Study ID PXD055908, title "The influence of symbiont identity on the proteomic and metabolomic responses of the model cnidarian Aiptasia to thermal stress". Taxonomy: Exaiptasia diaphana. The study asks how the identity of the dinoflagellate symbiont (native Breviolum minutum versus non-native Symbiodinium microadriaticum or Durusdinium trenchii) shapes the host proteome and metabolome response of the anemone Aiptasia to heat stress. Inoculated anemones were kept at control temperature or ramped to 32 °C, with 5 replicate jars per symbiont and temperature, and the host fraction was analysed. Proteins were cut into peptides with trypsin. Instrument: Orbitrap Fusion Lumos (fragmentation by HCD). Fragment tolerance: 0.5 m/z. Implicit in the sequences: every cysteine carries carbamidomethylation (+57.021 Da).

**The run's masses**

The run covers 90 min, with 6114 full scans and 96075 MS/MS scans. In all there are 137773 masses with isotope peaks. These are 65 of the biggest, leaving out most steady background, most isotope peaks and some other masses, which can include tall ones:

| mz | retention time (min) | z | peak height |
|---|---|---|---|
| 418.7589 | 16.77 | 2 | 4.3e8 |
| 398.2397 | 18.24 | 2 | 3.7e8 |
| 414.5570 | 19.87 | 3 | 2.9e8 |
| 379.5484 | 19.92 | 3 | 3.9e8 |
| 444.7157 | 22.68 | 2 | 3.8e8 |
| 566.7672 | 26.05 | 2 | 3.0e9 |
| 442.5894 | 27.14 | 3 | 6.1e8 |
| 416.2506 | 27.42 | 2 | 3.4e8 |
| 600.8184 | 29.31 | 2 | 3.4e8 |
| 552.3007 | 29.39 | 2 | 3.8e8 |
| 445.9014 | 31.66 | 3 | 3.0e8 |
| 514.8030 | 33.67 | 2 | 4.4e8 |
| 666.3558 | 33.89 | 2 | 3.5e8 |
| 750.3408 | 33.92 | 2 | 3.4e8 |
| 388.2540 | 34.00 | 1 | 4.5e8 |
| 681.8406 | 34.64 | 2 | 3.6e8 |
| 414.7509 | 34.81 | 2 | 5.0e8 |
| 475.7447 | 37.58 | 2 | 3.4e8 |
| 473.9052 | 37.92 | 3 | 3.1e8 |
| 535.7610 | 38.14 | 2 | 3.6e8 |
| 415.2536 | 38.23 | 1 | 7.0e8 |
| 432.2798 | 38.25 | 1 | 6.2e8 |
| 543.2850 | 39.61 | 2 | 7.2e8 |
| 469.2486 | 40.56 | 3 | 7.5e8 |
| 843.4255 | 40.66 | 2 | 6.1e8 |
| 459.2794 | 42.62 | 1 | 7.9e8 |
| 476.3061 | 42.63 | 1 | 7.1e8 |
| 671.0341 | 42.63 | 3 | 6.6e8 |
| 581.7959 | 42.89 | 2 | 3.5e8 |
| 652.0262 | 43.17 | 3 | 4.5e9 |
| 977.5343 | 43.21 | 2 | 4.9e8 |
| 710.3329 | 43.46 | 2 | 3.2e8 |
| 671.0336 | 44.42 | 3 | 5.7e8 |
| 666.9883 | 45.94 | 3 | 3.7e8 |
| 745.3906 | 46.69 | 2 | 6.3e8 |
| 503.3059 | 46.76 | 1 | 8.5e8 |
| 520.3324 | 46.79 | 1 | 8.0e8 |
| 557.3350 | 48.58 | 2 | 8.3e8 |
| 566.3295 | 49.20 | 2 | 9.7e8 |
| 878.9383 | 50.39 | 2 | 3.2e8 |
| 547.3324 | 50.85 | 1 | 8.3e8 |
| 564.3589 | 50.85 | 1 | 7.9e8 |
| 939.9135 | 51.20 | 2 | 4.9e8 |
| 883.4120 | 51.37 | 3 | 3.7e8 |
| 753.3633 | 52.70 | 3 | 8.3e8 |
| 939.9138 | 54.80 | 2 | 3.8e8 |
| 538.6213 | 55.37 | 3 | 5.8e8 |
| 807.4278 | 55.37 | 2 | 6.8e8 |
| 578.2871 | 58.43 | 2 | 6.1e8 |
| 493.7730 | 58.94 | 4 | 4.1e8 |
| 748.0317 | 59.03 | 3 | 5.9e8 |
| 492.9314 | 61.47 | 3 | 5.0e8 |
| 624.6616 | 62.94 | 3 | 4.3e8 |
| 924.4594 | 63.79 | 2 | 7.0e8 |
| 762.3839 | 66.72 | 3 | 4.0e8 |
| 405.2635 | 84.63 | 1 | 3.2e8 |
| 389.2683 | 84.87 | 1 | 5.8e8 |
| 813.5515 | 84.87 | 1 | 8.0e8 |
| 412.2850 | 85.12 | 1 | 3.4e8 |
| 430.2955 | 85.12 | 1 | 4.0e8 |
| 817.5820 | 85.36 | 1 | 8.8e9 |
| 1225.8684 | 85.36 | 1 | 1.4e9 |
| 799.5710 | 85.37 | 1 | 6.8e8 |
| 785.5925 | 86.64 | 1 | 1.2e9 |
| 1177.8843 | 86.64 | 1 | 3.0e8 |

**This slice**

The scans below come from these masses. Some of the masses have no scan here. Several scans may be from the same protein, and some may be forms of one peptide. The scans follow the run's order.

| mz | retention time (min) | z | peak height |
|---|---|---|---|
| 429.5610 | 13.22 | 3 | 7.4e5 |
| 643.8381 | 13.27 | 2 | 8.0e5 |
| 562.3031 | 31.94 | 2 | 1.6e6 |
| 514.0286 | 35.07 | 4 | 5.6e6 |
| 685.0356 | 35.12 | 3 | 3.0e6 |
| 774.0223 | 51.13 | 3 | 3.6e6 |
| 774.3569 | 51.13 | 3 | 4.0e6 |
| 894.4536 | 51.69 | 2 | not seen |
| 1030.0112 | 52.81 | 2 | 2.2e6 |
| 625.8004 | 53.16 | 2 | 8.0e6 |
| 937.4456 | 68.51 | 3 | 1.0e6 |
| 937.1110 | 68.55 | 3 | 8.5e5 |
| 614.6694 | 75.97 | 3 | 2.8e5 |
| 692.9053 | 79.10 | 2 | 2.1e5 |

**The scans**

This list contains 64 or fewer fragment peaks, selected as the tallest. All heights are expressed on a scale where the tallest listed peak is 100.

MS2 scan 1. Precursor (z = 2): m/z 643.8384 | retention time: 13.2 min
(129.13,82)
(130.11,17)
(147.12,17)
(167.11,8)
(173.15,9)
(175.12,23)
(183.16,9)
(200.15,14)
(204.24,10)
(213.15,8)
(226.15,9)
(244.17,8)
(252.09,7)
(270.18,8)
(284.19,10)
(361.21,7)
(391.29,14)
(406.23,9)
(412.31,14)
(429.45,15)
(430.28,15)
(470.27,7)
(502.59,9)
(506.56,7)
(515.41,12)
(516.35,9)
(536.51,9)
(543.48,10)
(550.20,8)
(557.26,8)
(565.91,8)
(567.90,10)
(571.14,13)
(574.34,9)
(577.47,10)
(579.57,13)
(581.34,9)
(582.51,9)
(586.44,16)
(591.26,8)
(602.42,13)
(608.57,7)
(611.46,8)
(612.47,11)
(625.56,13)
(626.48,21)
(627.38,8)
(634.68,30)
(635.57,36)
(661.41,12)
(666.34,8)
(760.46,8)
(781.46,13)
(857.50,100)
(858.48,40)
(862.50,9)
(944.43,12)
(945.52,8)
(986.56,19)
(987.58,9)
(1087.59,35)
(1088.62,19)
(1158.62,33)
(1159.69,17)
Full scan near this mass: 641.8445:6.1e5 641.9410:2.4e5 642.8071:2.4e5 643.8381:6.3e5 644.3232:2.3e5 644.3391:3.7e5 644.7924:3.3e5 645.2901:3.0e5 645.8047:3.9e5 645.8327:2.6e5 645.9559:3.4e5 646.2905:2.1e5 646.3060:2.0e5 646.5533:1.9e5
Proposed peptide: KATEPVSNVADR (99%)
From: Uncharacterized protein (A0A913XPM8)
Fragment ions: 175.12 (y1); 183.16 (b2-NH3); 200.15 (b2); 284.19 (b3-NH3); 361.21 (y3); 412.31 (b4-H2O); 429.45 (y8^2+); 430.28 (b4); 557.26 (y5-NH3); 574.34 (y5); 608.57 (b6-H2O); 626.48 (b6); 627.38 (b6 isotope); 634.68 (p-H2O^2+); 661.41 (y6); 760.46 (y7); 857.50 (y8); 858.48 (y8 isotope); 986.56 (y9); 987.58 (y9 isotope); 1087.59 (y10); 1088.62 (y10 isotope); 1158.62 (y11); 1159.69 (y11 isotope)

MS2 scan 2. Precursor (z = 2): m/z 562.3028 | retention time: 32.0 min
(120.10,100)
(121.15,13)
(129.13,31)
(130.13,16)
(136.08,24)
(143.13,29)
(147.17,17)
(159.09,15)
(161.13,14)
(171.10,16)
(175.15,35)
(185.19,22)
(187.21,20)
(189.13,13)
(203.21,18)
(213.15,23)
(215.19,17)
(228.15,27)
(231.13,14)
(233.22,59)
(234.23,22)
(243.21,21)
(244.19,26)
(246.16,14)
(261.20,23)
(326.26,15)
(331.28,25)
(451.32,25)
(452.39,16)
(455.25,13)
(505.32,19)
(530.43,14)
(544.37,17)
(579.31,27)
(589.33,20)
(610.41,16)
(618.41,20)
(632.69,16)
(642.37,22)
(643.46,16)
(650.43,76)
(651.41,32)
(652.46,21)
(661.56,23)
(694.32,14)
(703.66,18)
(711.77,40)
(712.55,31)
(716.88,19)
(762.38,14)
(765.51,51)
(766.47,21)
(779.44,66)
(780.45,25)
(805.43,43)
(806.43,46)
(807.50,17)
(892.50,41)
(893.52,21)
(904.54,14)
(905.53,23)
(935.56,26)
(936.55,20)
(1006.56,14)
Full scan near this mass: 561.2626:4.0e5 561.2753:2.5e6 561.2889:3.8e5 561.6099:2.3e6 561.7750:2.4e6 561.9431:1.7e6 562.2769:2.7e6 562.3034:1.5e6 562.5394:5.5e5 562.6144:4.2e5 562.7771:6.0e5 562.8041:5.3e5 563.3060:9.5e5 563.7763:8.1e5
Proposed peptide: STGIFLSSSPK (99%)
From: PLD phosphodiesterase domain-containing protein (A0A913WVD8)
Fragment ions: 120.10 (immonium F); 129.13 (y1-H2O); 147.17 (y1); 161.13 (a2); 171.10 (b2-H2O); 189.13 (b2); 228.15 (b3-H2O); 244.19 (y2); 246.16 (b3); 331.28 (y3); 505.32 (y5); 618.41 (y6); 765.51 (y7); 766.47 (y7 isotope); 935.56 (y9); 936.55 (y9 isotope)

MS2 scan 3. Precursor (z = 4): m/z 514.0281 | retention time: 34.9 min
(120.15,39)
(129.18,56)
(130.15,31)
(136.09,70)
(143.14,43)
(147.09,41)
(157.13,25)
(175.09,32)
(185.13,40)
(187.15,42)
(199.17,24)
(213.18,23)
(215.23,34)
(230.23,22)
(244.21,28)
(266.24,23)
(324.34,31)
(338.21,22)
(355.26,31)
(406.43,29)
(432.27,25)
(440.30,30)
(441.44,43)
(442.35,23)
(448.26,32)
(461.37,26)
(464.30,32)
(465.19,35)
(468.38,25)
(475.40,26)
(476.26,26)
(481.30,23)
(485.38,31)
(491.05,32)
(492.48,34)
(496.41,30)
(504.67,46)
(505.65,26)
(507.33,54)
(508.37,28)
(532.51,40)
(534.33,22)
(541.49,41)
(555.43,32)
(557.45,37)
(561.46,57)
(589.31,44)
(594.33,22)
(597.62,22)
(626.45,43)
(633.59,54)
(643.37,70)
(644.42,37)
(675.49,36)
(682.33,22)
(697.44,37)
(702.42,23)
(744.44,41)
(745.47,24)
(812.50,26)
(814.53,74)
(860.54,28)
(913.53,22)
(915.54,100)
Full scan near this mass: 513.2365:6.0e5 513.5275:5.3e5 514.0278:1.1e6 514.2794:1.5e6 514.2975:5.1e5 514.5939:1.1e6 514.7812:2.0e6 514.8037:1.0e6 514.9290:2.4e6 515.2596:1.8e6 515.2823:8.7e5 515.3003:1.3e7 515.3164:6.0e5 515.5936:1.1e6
Proposed peptide: AAVHQPALAILSHTPEGANR (99%)
From: Cytosol aminopeptidase domain-containing protein (A0A913WUM5)
Fragment ions: 143.14 (b2); 157.13 (y1-H2O); 175.09 (y1); 338.21 (b7^2+); 507.33 (b5); 534.33 (b11-H2O^2+); 541.49 (y10^2+); 633.59 (y12^2+); 643.37 (y6); 644.42 (y6 isotope); 675.49 (b7); 744.44 (y7); 745.47 (y7 isotope)

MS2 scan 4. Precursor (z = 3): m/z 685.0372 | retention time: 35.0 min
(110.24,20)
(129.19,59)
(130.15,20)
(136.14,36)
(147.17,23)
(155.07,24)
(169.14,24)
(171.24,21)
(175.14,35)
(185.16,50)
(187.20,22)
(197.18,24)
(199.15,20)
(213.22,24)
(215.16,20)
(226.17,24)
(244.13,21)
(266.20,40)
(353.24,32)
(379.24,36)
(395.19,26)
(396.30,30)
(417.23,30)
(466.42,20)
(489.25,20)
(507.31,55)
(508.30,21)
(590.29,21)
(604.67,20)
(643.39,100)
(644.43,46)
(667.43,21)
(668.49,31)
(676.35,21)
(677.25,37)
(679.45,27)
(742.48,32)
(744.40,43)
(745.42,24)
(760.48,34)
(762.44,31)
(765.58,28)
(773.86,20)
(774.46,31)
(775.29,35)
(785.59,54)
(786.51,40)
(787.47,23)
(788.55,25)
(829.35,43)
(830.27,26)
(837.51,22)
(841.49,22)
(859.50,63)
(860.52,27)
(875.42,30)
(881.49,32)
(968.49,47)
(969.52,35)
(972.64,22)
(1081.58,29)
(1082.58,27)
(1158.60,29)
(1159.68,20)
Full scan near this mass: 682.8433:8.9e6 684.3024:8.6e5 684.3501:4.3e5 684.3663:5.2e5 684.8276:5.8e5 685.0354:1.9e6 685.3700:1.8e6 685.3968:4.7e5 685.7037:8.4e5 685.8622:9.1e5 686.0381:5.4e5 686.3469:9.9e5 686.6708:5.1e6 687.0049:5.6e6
The same neutral mass as scan 3, at another charge and at about the same time. The peaks in common include scan 3's b5, y1, y6 and y7.
Proposed peptide: AAVHQPALAILSHTPEGANR (99%)
From: Cytosol aminopeptidase domain-containing protein (A0A913WUM5)
Fragment ions: 110.24 (immonium H); 175.14 (y1); 379.24 (b4); 417.23 (y4); 489.25 (b5-H2O); 507.31 (b5); 508.30 (b5 isotope); 643.39 (y6); 644.43 (y6 isotope); 679.45 (p-H2O^3+); 744.40 (y7); 745.42 (y7 isotope); 773.86 (y15^2+); 788.55 (b8); 841.49 (b9-H2O); 859.50 (b9); 860.52 (b9 isotope); 881.49 (y8); 968.49 (y9); 969.52 (y9 isotope); 972.64 (b10); 1081.58 (y10)

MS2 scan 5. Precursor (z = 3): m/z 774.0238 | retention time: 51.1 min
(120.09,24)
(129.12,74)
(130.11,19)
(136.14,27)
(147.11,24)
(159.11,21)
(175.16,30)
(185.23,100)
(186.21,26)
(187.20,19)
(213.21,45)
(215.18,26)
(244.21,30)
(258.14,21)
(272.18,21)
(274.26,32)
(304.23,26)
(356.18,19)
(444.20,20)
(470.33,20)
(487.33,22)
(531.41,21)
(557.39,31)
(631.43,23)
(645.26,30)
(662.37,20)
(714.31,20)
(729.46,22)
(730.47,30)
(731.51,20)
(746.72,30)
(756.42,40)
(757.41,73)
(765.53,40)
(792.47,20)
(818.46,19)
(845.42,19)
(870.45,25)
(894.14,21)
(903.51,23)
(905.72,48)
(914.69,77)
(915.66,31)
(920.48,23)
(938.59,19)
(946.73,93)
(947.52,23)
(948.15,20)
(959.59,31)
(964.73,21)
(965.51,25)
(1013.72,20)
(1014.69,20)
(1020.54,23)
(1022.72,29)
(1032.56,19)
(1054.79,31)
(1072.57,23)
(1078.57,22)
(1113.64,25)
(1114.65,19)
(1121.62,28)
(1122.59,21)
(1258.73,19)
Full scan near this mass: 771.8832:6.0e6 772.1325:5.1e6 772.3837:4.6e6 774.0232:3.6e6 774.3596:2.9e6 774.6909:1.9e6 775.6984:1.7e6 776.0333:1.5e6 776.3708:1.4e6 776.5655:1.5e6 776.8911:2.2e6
Proposed peptide: IVDTPCNDM[Oxidation]HTDIFLEEVR (99%)
From: Cytosol aminopeptidase domain-containing protein (A0A913WUM5)
Fragment ions: 120.09 (immonium F); 175.16 (y1); 185.23 (a2); 213.21 (b2); 274.26 (y2); 631.43 (y15^3+); 645.26 (y5); 792.47 (y6); 905.72 (y7); 946.73 (y15^2+); 959.59 (b16^2+); 1020.54 (y8); 1054.79 (y17^2+); 1121.62 (y9); 1122.59 (y9 isotope); 1258.73 (y10)

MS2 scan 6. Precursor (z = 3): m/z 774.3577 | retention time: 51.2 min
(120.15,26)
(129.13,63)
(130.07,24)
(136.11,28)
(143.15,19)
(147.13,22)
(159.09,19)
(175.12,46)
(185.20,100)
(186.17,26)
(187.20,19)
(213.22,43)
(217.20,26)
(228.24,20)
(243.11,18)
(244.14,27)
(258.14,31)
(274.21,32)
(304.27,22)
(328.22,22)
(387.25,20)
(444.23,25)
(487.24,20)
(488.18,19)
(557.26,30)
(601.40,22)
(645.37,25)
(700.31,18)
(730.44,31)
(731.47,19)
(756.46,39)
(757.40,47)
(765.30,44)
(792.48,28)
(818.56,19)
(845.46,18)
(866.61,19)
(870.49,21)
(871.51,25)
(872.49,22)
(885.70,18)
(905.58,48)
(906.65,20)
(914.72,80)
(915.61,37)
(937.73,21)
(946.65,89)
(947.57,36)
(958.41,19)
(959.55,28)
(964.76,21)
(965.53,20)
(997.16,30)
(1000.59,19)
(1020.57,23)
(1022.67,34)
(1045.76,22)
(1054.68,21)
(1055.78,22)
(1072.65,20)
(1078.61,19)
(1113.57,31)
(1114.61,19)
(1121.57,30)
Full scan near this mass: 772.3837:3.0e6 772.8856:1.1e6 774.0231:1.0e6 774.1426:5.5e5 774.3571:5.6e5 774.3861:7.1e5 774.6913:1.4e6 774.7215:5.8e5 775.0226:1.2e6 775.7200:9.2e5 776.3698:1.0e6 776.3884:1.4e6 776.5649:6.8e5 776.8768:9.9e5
Proposed peptide: IVDTPCNDM[Oxidation]HTDIFLEEVR at M+1 (98%)
From: Cytosol aminopeptidase domain-containing protein (A0A913WUM5)
Fragment ions: 120.15 (immonium F); 175.12 (y1); 185.20 (a2); 213.22 (b2); 274.21 (y2); 328.22 (b3); 645.37 (y5); 765.30 (b13^2+); 792.48 (y6); 905.58 (y7); 906.65 (y7 isotope); 946.65 (y15^2+); 959.55 (b16^2+); 997.16 (y16^2+); 1020.57 (y8); 1054.68 (y17^2+); 1121.57 (y9)

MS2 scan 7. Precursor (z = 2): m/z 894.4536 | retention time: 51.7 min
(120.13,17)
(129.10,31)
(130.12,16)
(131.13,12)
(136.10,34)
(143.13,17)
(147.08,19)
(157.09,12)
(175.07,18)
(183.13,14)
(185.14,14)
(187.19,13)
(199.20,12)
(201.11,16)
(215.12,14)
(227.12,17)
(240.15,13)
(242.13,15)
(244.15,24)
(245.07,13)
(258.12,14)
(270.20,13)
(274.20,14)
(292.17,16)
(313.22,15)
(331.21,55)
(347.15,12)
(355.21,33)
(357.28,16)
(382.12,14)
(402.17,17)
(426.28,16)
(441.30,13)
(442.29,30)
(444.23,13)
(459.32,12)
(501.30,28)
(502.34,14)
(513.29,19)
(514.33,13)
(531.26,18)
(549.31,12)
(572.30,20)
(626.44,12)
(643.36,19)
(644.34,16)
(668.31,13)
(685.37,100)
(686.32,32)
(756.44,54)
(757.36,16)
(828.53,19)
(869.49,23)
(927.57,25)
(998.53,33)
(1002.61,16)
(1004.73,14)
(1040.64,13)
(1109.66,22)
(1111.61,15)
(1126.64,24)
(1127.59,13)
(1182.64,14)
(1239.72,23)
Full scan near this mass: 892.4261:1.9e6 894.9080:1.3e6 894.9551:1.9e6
Proposed peptide: SSSSSLLQELAPEQPSK (99%)
From: Cytosol aminopeptidase domain-containing protein (A0A913WUM5)
Fragment ions: 129.10 (y1-H2O); 147.08 (y1 or a2); 157.09 (b2-H2O); 175.07 (b2); 244.15 (b3-H2O); 313.22 (y3-H2O); 331.21 (y3); 441.30 (y4-H2O); 442.29 (y4-NH3); 459.32 (y4); 531.26 (b6-H2O); 549.31 (b6); 668.31 (y6-NH3); 685.37 (y6); 686.32 (y6 isotope); 756.44 (y7); 757.36 (y7 isotope); 869.49 (y8); 998.53 (y9); 1126.64 (y10); 1127.59 (y10 isotope); 1182.64 (b12-H2O); 1239.72 (y11)

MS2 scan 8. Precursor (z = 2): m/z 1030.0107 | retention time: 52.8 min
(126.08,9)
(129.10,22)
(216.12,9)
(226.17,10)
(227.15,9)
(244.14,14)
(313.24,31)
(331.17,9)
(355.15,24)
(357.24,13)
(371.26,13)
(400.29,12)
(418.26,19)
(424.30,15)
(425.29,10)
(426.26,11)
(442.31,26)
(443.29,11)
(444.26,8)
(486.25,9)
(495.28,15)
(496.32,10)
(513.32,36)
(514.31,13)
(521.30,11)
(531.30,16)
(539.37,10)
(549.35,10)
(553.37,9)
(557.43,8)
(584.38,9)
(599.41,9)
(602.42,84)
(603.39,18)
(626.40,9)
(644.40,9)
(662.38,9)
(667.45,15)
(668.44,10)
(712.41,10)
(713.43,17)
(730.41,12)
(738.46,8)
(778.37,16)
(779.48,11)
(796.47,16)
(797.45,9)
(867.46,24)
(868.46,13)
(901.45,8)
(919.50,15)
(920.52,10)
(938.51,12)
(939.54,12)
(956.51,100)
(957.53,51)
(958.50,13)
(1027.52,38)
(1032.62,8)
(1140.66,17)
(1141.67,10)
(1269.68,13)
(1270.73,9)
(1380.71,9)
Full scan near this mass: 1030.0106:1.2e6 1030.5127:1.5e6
Relative to scan 7, this peptide measures about 271.11 Da heavier. Shared peaks include that scan's b6. Moved by the same mass: that scan's y3 to 602.42 (y6 here), y4 to 730.41 (y7 here), y6 to 956.51 (y9 here), y7 to 1027.52 (y10 here), y8 to 1140.66 (y11 here).
Proposed peptide: SSSSSLLQELAPEQPSKEAA (90%)
From: Cytosol aminopeptidase domain-containing protein (A0A913WUM5)
Fragment ions: 244.14 (b3-H2O); 331.17 (b4-H2O); 400.29 (y4-H2O); 418.26 (y4); 521.30 (a6); 531.30 (b6-H2O); 549.35 (b6); 584.38 (y6-H2O); 602.42 (y6); 603.39 (y6 isotope); 644.40 (b7-H2O); 662.38 (b7); 712.41 (y7-H2O); 713.43 (y7-NH3); 730.41 (y7); 901.45 (b9-H2O); 919.50 (b9); 920.52 (b9 isotope); 938.51 (y9-H2O); 956.51 (y9); 957.53 (y9 isotope); 1027.52 (y10); 1032.62 (b10); 1140.66 (y11); 1141.67 (y11 isotope); 1269.68 (y12); 1270.73 (y12 isotope); 1380.71 (y13-NH3)

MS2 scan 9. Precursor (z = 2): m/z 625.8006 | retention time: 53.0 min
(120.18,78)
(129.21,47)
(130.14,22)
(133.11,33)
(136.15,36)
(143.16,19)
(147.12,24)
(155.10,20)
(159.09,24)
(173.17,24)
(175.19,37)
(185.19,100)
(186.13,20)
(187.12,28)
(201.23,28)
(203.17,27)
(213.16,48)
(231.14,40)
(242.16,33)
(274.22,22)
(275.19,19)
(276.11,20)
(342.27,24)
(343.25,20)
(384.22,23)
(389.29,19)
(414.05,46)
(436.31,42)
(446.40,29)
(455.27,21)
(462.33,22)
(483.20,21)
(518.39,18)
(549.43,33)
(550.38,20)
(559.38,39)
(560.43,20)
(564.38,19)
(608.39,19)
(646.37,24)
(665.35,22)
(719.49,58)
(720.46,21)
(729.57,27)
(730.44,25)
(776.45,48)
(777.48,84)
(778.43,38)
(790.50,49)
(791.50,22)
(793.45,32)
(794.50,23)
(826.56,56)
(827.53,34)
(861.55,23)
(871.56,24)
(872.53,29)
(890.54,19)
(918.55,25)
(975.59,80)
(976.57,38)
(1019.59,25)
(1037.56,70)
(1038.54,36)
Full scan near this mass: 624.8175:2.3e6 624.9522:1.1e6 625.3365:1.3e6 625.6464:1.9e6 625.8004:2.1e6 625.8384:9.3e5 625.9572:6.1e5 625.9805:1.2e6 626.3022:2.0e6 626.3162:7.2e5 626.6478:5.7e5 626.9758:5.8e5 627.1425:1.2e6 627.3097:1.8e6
Proposed peptide: DCGGAAGILGGFR (99%)
From: Cytosol aminopeptidase domain-containing protein (A0A913WUM5)
Fragment ions: 120.18 (immonium F); 175.19 (y1); 276.11 (b2); 436.31 (y4); 549.43 (y5); 719.49 (y7); 720.46 (y7 isotope); 790.50 (y8); 791.50 (y8 isotope); 861.55 (y9); 872.53 (b10); 918.55 (y10); 975.59 (y11); 976.57 (y11 isotope)

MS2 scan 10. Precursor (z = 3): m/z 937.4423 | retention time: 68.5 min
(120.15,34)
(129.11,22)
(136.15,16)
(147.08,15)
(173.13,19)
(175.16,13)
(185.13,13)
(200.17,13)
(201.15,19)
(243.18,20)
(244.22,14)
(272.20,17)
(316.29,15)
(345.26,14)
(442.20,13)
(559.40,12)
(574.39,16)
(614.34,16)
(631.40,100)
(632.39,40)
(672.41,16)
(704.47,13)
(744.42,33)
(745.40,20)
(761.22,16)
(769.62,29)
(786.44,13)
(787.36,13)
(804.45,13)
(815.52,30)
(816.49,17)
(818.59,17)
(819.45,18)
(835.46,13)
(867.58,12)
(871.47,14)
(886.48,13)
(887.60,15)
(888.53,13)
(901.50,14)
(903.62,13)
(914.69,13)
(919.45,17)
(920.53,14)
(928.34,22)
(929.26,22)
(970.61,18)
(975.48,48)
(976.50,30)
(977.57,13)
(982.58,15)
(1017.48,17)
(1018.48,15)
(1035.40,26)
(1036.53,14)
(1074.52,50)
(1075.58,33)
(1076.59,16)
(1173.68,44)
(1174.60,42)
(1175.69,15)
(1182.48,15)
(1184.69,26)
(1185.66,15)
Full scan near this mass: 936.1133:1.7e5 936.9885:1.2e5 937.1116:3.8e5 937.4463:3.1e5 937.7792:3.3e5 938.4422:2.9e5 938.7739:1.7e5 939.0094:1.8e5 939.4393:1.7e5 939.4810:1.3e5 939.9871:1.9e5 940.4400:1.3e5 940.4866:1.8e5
Proposed peptide: SLGDSDSCNVFLN[Deamidated]QVVVCALPSNASR (65%); alternatively SLGDSDSCNVFLNQ[Deamidated]VVVCALPSNASR (15%); alternatively SLGDSDSCNVFLNQVVVCALPSNASR at M+1 (5%)
From: Cytosol aminopeptidase domain-containing protein (A0A913WUM5)
Fragment ions (best match): 120.15 (immonium F); 173.13 (a2); 175.16 (y1); 201.15 (b2); 442.20 (b5-H2O); 614.34 (y6-NH3); 631.40 (y6); 632.39 (y6 isotope); 744.42 (y7); 745.40 (y7 isotope); 815.52 (y8); 816.49 (y8 isotope); 819.45 (b15^2+); 975.48 (y9); 976.50 (y9 isotope); 1017.48 (b10-H2O); 1035.40 (b10); 1036.53 (b10 isotope); 1074.52 (y10); 1075.58 (y10 isotope); 1173.68 (y11); 1182.48 (b11)

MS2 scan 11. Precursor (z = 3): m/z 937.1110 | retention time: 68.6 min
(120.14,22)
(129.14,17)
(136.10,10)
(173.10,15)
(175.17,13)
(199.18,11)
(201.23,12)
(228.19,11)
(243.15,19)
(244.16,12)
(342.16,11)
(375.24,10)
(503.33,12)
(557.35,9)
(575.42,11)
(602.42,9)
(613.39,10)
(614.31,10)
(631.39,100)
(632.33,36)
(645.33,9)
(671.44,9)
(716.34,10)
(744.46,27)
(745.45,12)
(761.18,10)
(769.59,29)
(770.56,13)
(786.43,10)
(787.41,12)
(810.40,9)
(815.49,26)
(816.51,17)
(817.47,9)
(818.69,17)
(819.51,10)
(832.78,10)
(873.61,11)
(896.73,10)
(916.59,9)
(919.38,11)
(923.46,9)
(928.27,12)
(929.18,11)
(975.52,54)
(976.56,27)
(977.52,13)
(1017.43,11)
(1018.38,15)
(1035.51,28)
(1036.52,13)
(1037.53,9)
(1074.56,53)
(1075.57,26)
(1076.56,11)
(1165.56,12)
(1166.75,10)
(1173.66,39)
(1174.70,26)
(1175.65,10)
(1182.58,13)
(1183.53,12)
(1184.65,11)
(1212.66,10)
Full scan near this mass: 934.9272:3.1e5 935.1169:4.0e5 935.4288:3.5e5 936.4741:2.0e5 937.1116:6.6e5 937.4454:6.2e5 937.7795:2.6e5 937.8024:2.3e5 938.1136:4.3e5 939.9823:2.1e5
Proposed peptide: SLGDSDSCNVFLNQVVVCALPSNASR (90%)
From: Cytosol aminopeptidase domain-containing protein (A0A913WUM5)
Fragment ions: 120.14 (immonium F); 175.17 (y1); 201.23 (b2); 575.42 (b6); 613.39 (y6-H2O); 614.31 (y6-NH3); 631.39 (y6); 632.33 (y6 isotope); 744.46 (y7); 745.45 (y7 isotope); 769.59 (b14^2+); 815.49 (y8); 816.51 (y8 isotope); 919.38 (b9-NH3); 975.52 (y9); 976.56 (y9 isotope); 1017.43 (b10-H2O); 1018.38 (b10-NH3); 1035.51 (b10); 1036.52 (b10 isotope); 1074.56 (y10); 1075.57 (y10 isotope); 1173.66 (y11); 1174.70 (y11 isotope)

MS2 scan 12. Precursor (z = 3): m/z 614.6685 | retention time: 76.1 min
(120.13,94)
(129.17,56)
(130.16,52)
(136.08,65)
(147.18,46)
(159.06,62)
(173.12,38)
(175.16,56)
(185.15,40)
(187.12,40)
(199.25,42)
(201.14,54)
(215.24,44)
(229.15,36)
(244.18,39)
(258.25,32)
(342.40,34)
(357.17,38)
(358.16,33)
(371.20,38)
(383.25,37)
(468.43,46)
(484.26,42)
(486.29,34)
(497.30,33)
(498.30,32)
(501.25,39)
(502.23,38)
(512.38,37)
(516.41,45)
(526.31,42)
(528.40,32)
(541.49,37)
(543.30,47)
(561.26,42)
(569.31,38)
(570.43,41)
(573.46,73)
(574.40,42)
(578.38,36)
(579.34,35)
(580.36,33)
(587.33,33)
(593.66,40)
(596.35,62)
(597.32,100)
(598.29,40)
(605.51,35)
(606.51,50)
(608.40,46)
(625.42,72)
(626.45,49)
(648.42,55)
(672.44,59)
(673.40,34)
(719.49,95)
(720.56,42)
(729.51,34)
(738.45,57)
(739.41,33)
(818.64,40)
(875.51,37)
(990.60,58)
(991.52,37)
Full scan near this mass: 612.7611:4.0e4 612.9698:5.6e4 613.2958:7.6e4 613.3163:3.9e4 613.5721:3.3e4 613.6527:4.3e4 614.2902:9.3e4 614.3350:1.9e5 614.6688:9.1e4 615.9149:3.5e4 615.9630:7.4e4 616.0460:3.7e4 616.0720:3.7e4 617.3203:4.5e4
Proposed peptide: IEDPVAIIDGVASETLAK at M+1 (99%)
From: Uncharacterized protein (A0A913XPM8)
Fragment ions: 129.17 (y1-H2O); 147.18 (y1); 215.24 (a2); 512.38 (b10^2+); 561.26 (y5); 597.32 (b12^2+); 625.42 (b6); 648.42 (y6); 719.49 (y7); 720.56 (y7 isotope); 738.45 (b7); 739.41 (b7 isotope); 818.64 (y8); 875.51 (y9); 990.60 (y10); 991.52 (y10 isotope)

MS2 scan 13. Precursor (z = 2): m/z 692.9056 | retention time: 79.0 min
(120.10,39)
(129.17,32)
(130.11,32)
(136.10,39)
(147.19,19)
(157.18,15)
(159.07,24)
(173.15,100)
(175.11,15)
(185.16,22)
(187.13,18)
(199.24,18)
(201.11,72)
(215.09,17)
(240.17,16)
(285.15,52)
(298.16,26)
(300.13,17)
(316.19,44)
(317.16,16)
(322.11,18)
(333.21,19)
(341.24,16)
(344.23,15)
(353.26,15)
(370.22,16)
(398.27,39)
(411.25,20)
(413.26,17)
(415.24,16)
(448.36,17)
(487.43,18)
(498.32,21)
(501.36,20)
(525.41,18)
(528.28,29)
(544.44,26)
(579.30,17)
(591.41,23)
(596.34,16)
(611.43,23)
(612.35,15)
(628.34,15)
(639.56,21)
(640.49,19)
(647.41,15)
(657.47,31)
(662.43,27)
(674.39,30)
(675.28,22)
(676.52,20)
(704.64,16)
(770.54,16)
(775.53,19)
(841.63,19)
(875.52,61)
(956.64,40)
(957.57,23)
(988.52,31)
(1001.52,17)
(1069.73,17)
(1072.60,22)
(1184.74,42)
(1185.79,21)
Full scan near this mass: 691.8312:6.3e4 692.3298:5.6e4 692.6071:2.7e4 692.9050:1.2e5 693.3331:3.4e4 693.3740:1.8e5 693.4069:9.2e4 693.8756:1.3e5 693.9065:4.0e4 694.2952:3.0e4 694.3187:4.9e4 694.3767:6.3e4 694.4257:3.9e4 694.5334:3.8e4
Proposed peptide: TVDIDAILNIIGK (99%)
From: PLD phosphodiesterase domain-containing protein (A0A913WVD8)
Fragment ions: 129.17 (y1-H2O); 130.11 (y1-NH3); 147.19 (y1); 173.15 (a2); 187.13 (y2-NH3); 201.11 (b2); 298.16 (b3-H2O); 316.19 (b3); 411.25 (b4-H2O); 544.44 (y5); 657.47 (y6); 770.54 (y7); 841.63 (y8); 956.64 (y9); 957.57 (y9 isotope); 1069.73 (y10); 1184.74 (y11); 1185.79 (y11 isotope)

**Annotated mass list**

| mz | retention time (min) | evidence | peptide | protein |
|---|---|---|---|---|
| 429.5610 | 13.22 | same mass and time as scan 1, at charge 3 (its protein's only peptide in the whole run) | KATEPVSNVADR | Uncharacterized protein (A0A913XPM8) (rests on one peptide) |
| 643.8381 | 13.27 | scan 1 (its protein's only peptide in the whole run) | KATEPVSNVADR | Uncharacterized protein (A0A913XPM8) (rests on one peptide) |
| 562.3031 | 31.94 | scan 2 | STGIFLSSSPK | PLD phosphodiesterase domain-containing protein (A0A913WVD8) |
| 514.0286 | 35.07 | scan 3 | AAVHQPALAILSHTPEGANR | Cytosol aminopeptidase domain-containing protein (A0A913WUM5) |
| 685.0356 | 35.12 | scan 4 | AAVHQPALAILSHTPEGANR | Cytosol aminopeptidase domain-containing protein (A0A913WUM5) |
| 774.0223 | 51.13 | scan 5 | IVDTPCNDM[Oxidation]HTDIFLEEVR | Cytosol aminopeptidase domain-containing protein (A0A913WUM5) |
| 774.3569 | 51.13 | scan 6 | IVDTPCNDM[Oxidation]HTDIFLEEVR at M+1 | Cytosol aminopeptidase domain-containing protein (A0A913WUM5) |
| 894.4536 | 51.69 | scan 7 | SSSSSLLQELAPEQPSK | Cytosol aminopeptidase domain-containing protein (A0A913WUM5) |
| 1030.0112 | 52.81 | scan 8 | SSSSSLLQELAPEQPSKEAA | Cytosol aminopeptidase domain-containing protein (A0A913WUM5) |
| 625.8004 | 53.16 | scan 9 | DCGGAAGILGGFR | Cytosol aminopeptidase domain-containing protein (A0A913WUM5) |
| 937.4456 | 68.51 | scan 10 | SLGDSDSCNVFLN[Deamidated]QVVVCALPSNASR (uncertain) | Cytosol aminopeptidase domain-containing protein (A0A913WUM5) |
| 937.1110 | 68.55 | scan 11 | SLGDSDSCNVFLNQVVVCALPSNASR | Cytosol aminopeptidase domain-containing protein (A0A913WUM5) |
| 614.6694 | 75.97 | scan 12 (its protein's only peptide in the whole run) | IEDPVAIIDGVASETLAK at M+1 | Uncharacterized protein (A0A913XPM8) (rests on one peptide) |
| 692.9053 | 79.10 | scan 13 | TVDIDAILNIIGK | PLD phosphodiesterase domain-containing protein (A0A913WVD8) |

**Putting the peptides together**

- Scans 1 and 12: 2 peptides of Uncharacterized protein (A0A913XPM8). These scans cover residues 95-112 and 299-310 of its 366 residues.
- Scans 2 and 13: 2 peptides of PLD phosphodiesterase domain-containing protein (A0A913WVD8). These scans cover residues 294-304 and 312-324 of its 486 residues.
- Scans 3, 4, 5, 6, 7, 8, 9, 10 and 11: 6 peptides of Cytosol aminopeptidase domain-containing protein (A0A913WUM5). These scans cover residues 58-83, 176-194, 226-245, 275-287 and 482-501 of its 501 residues.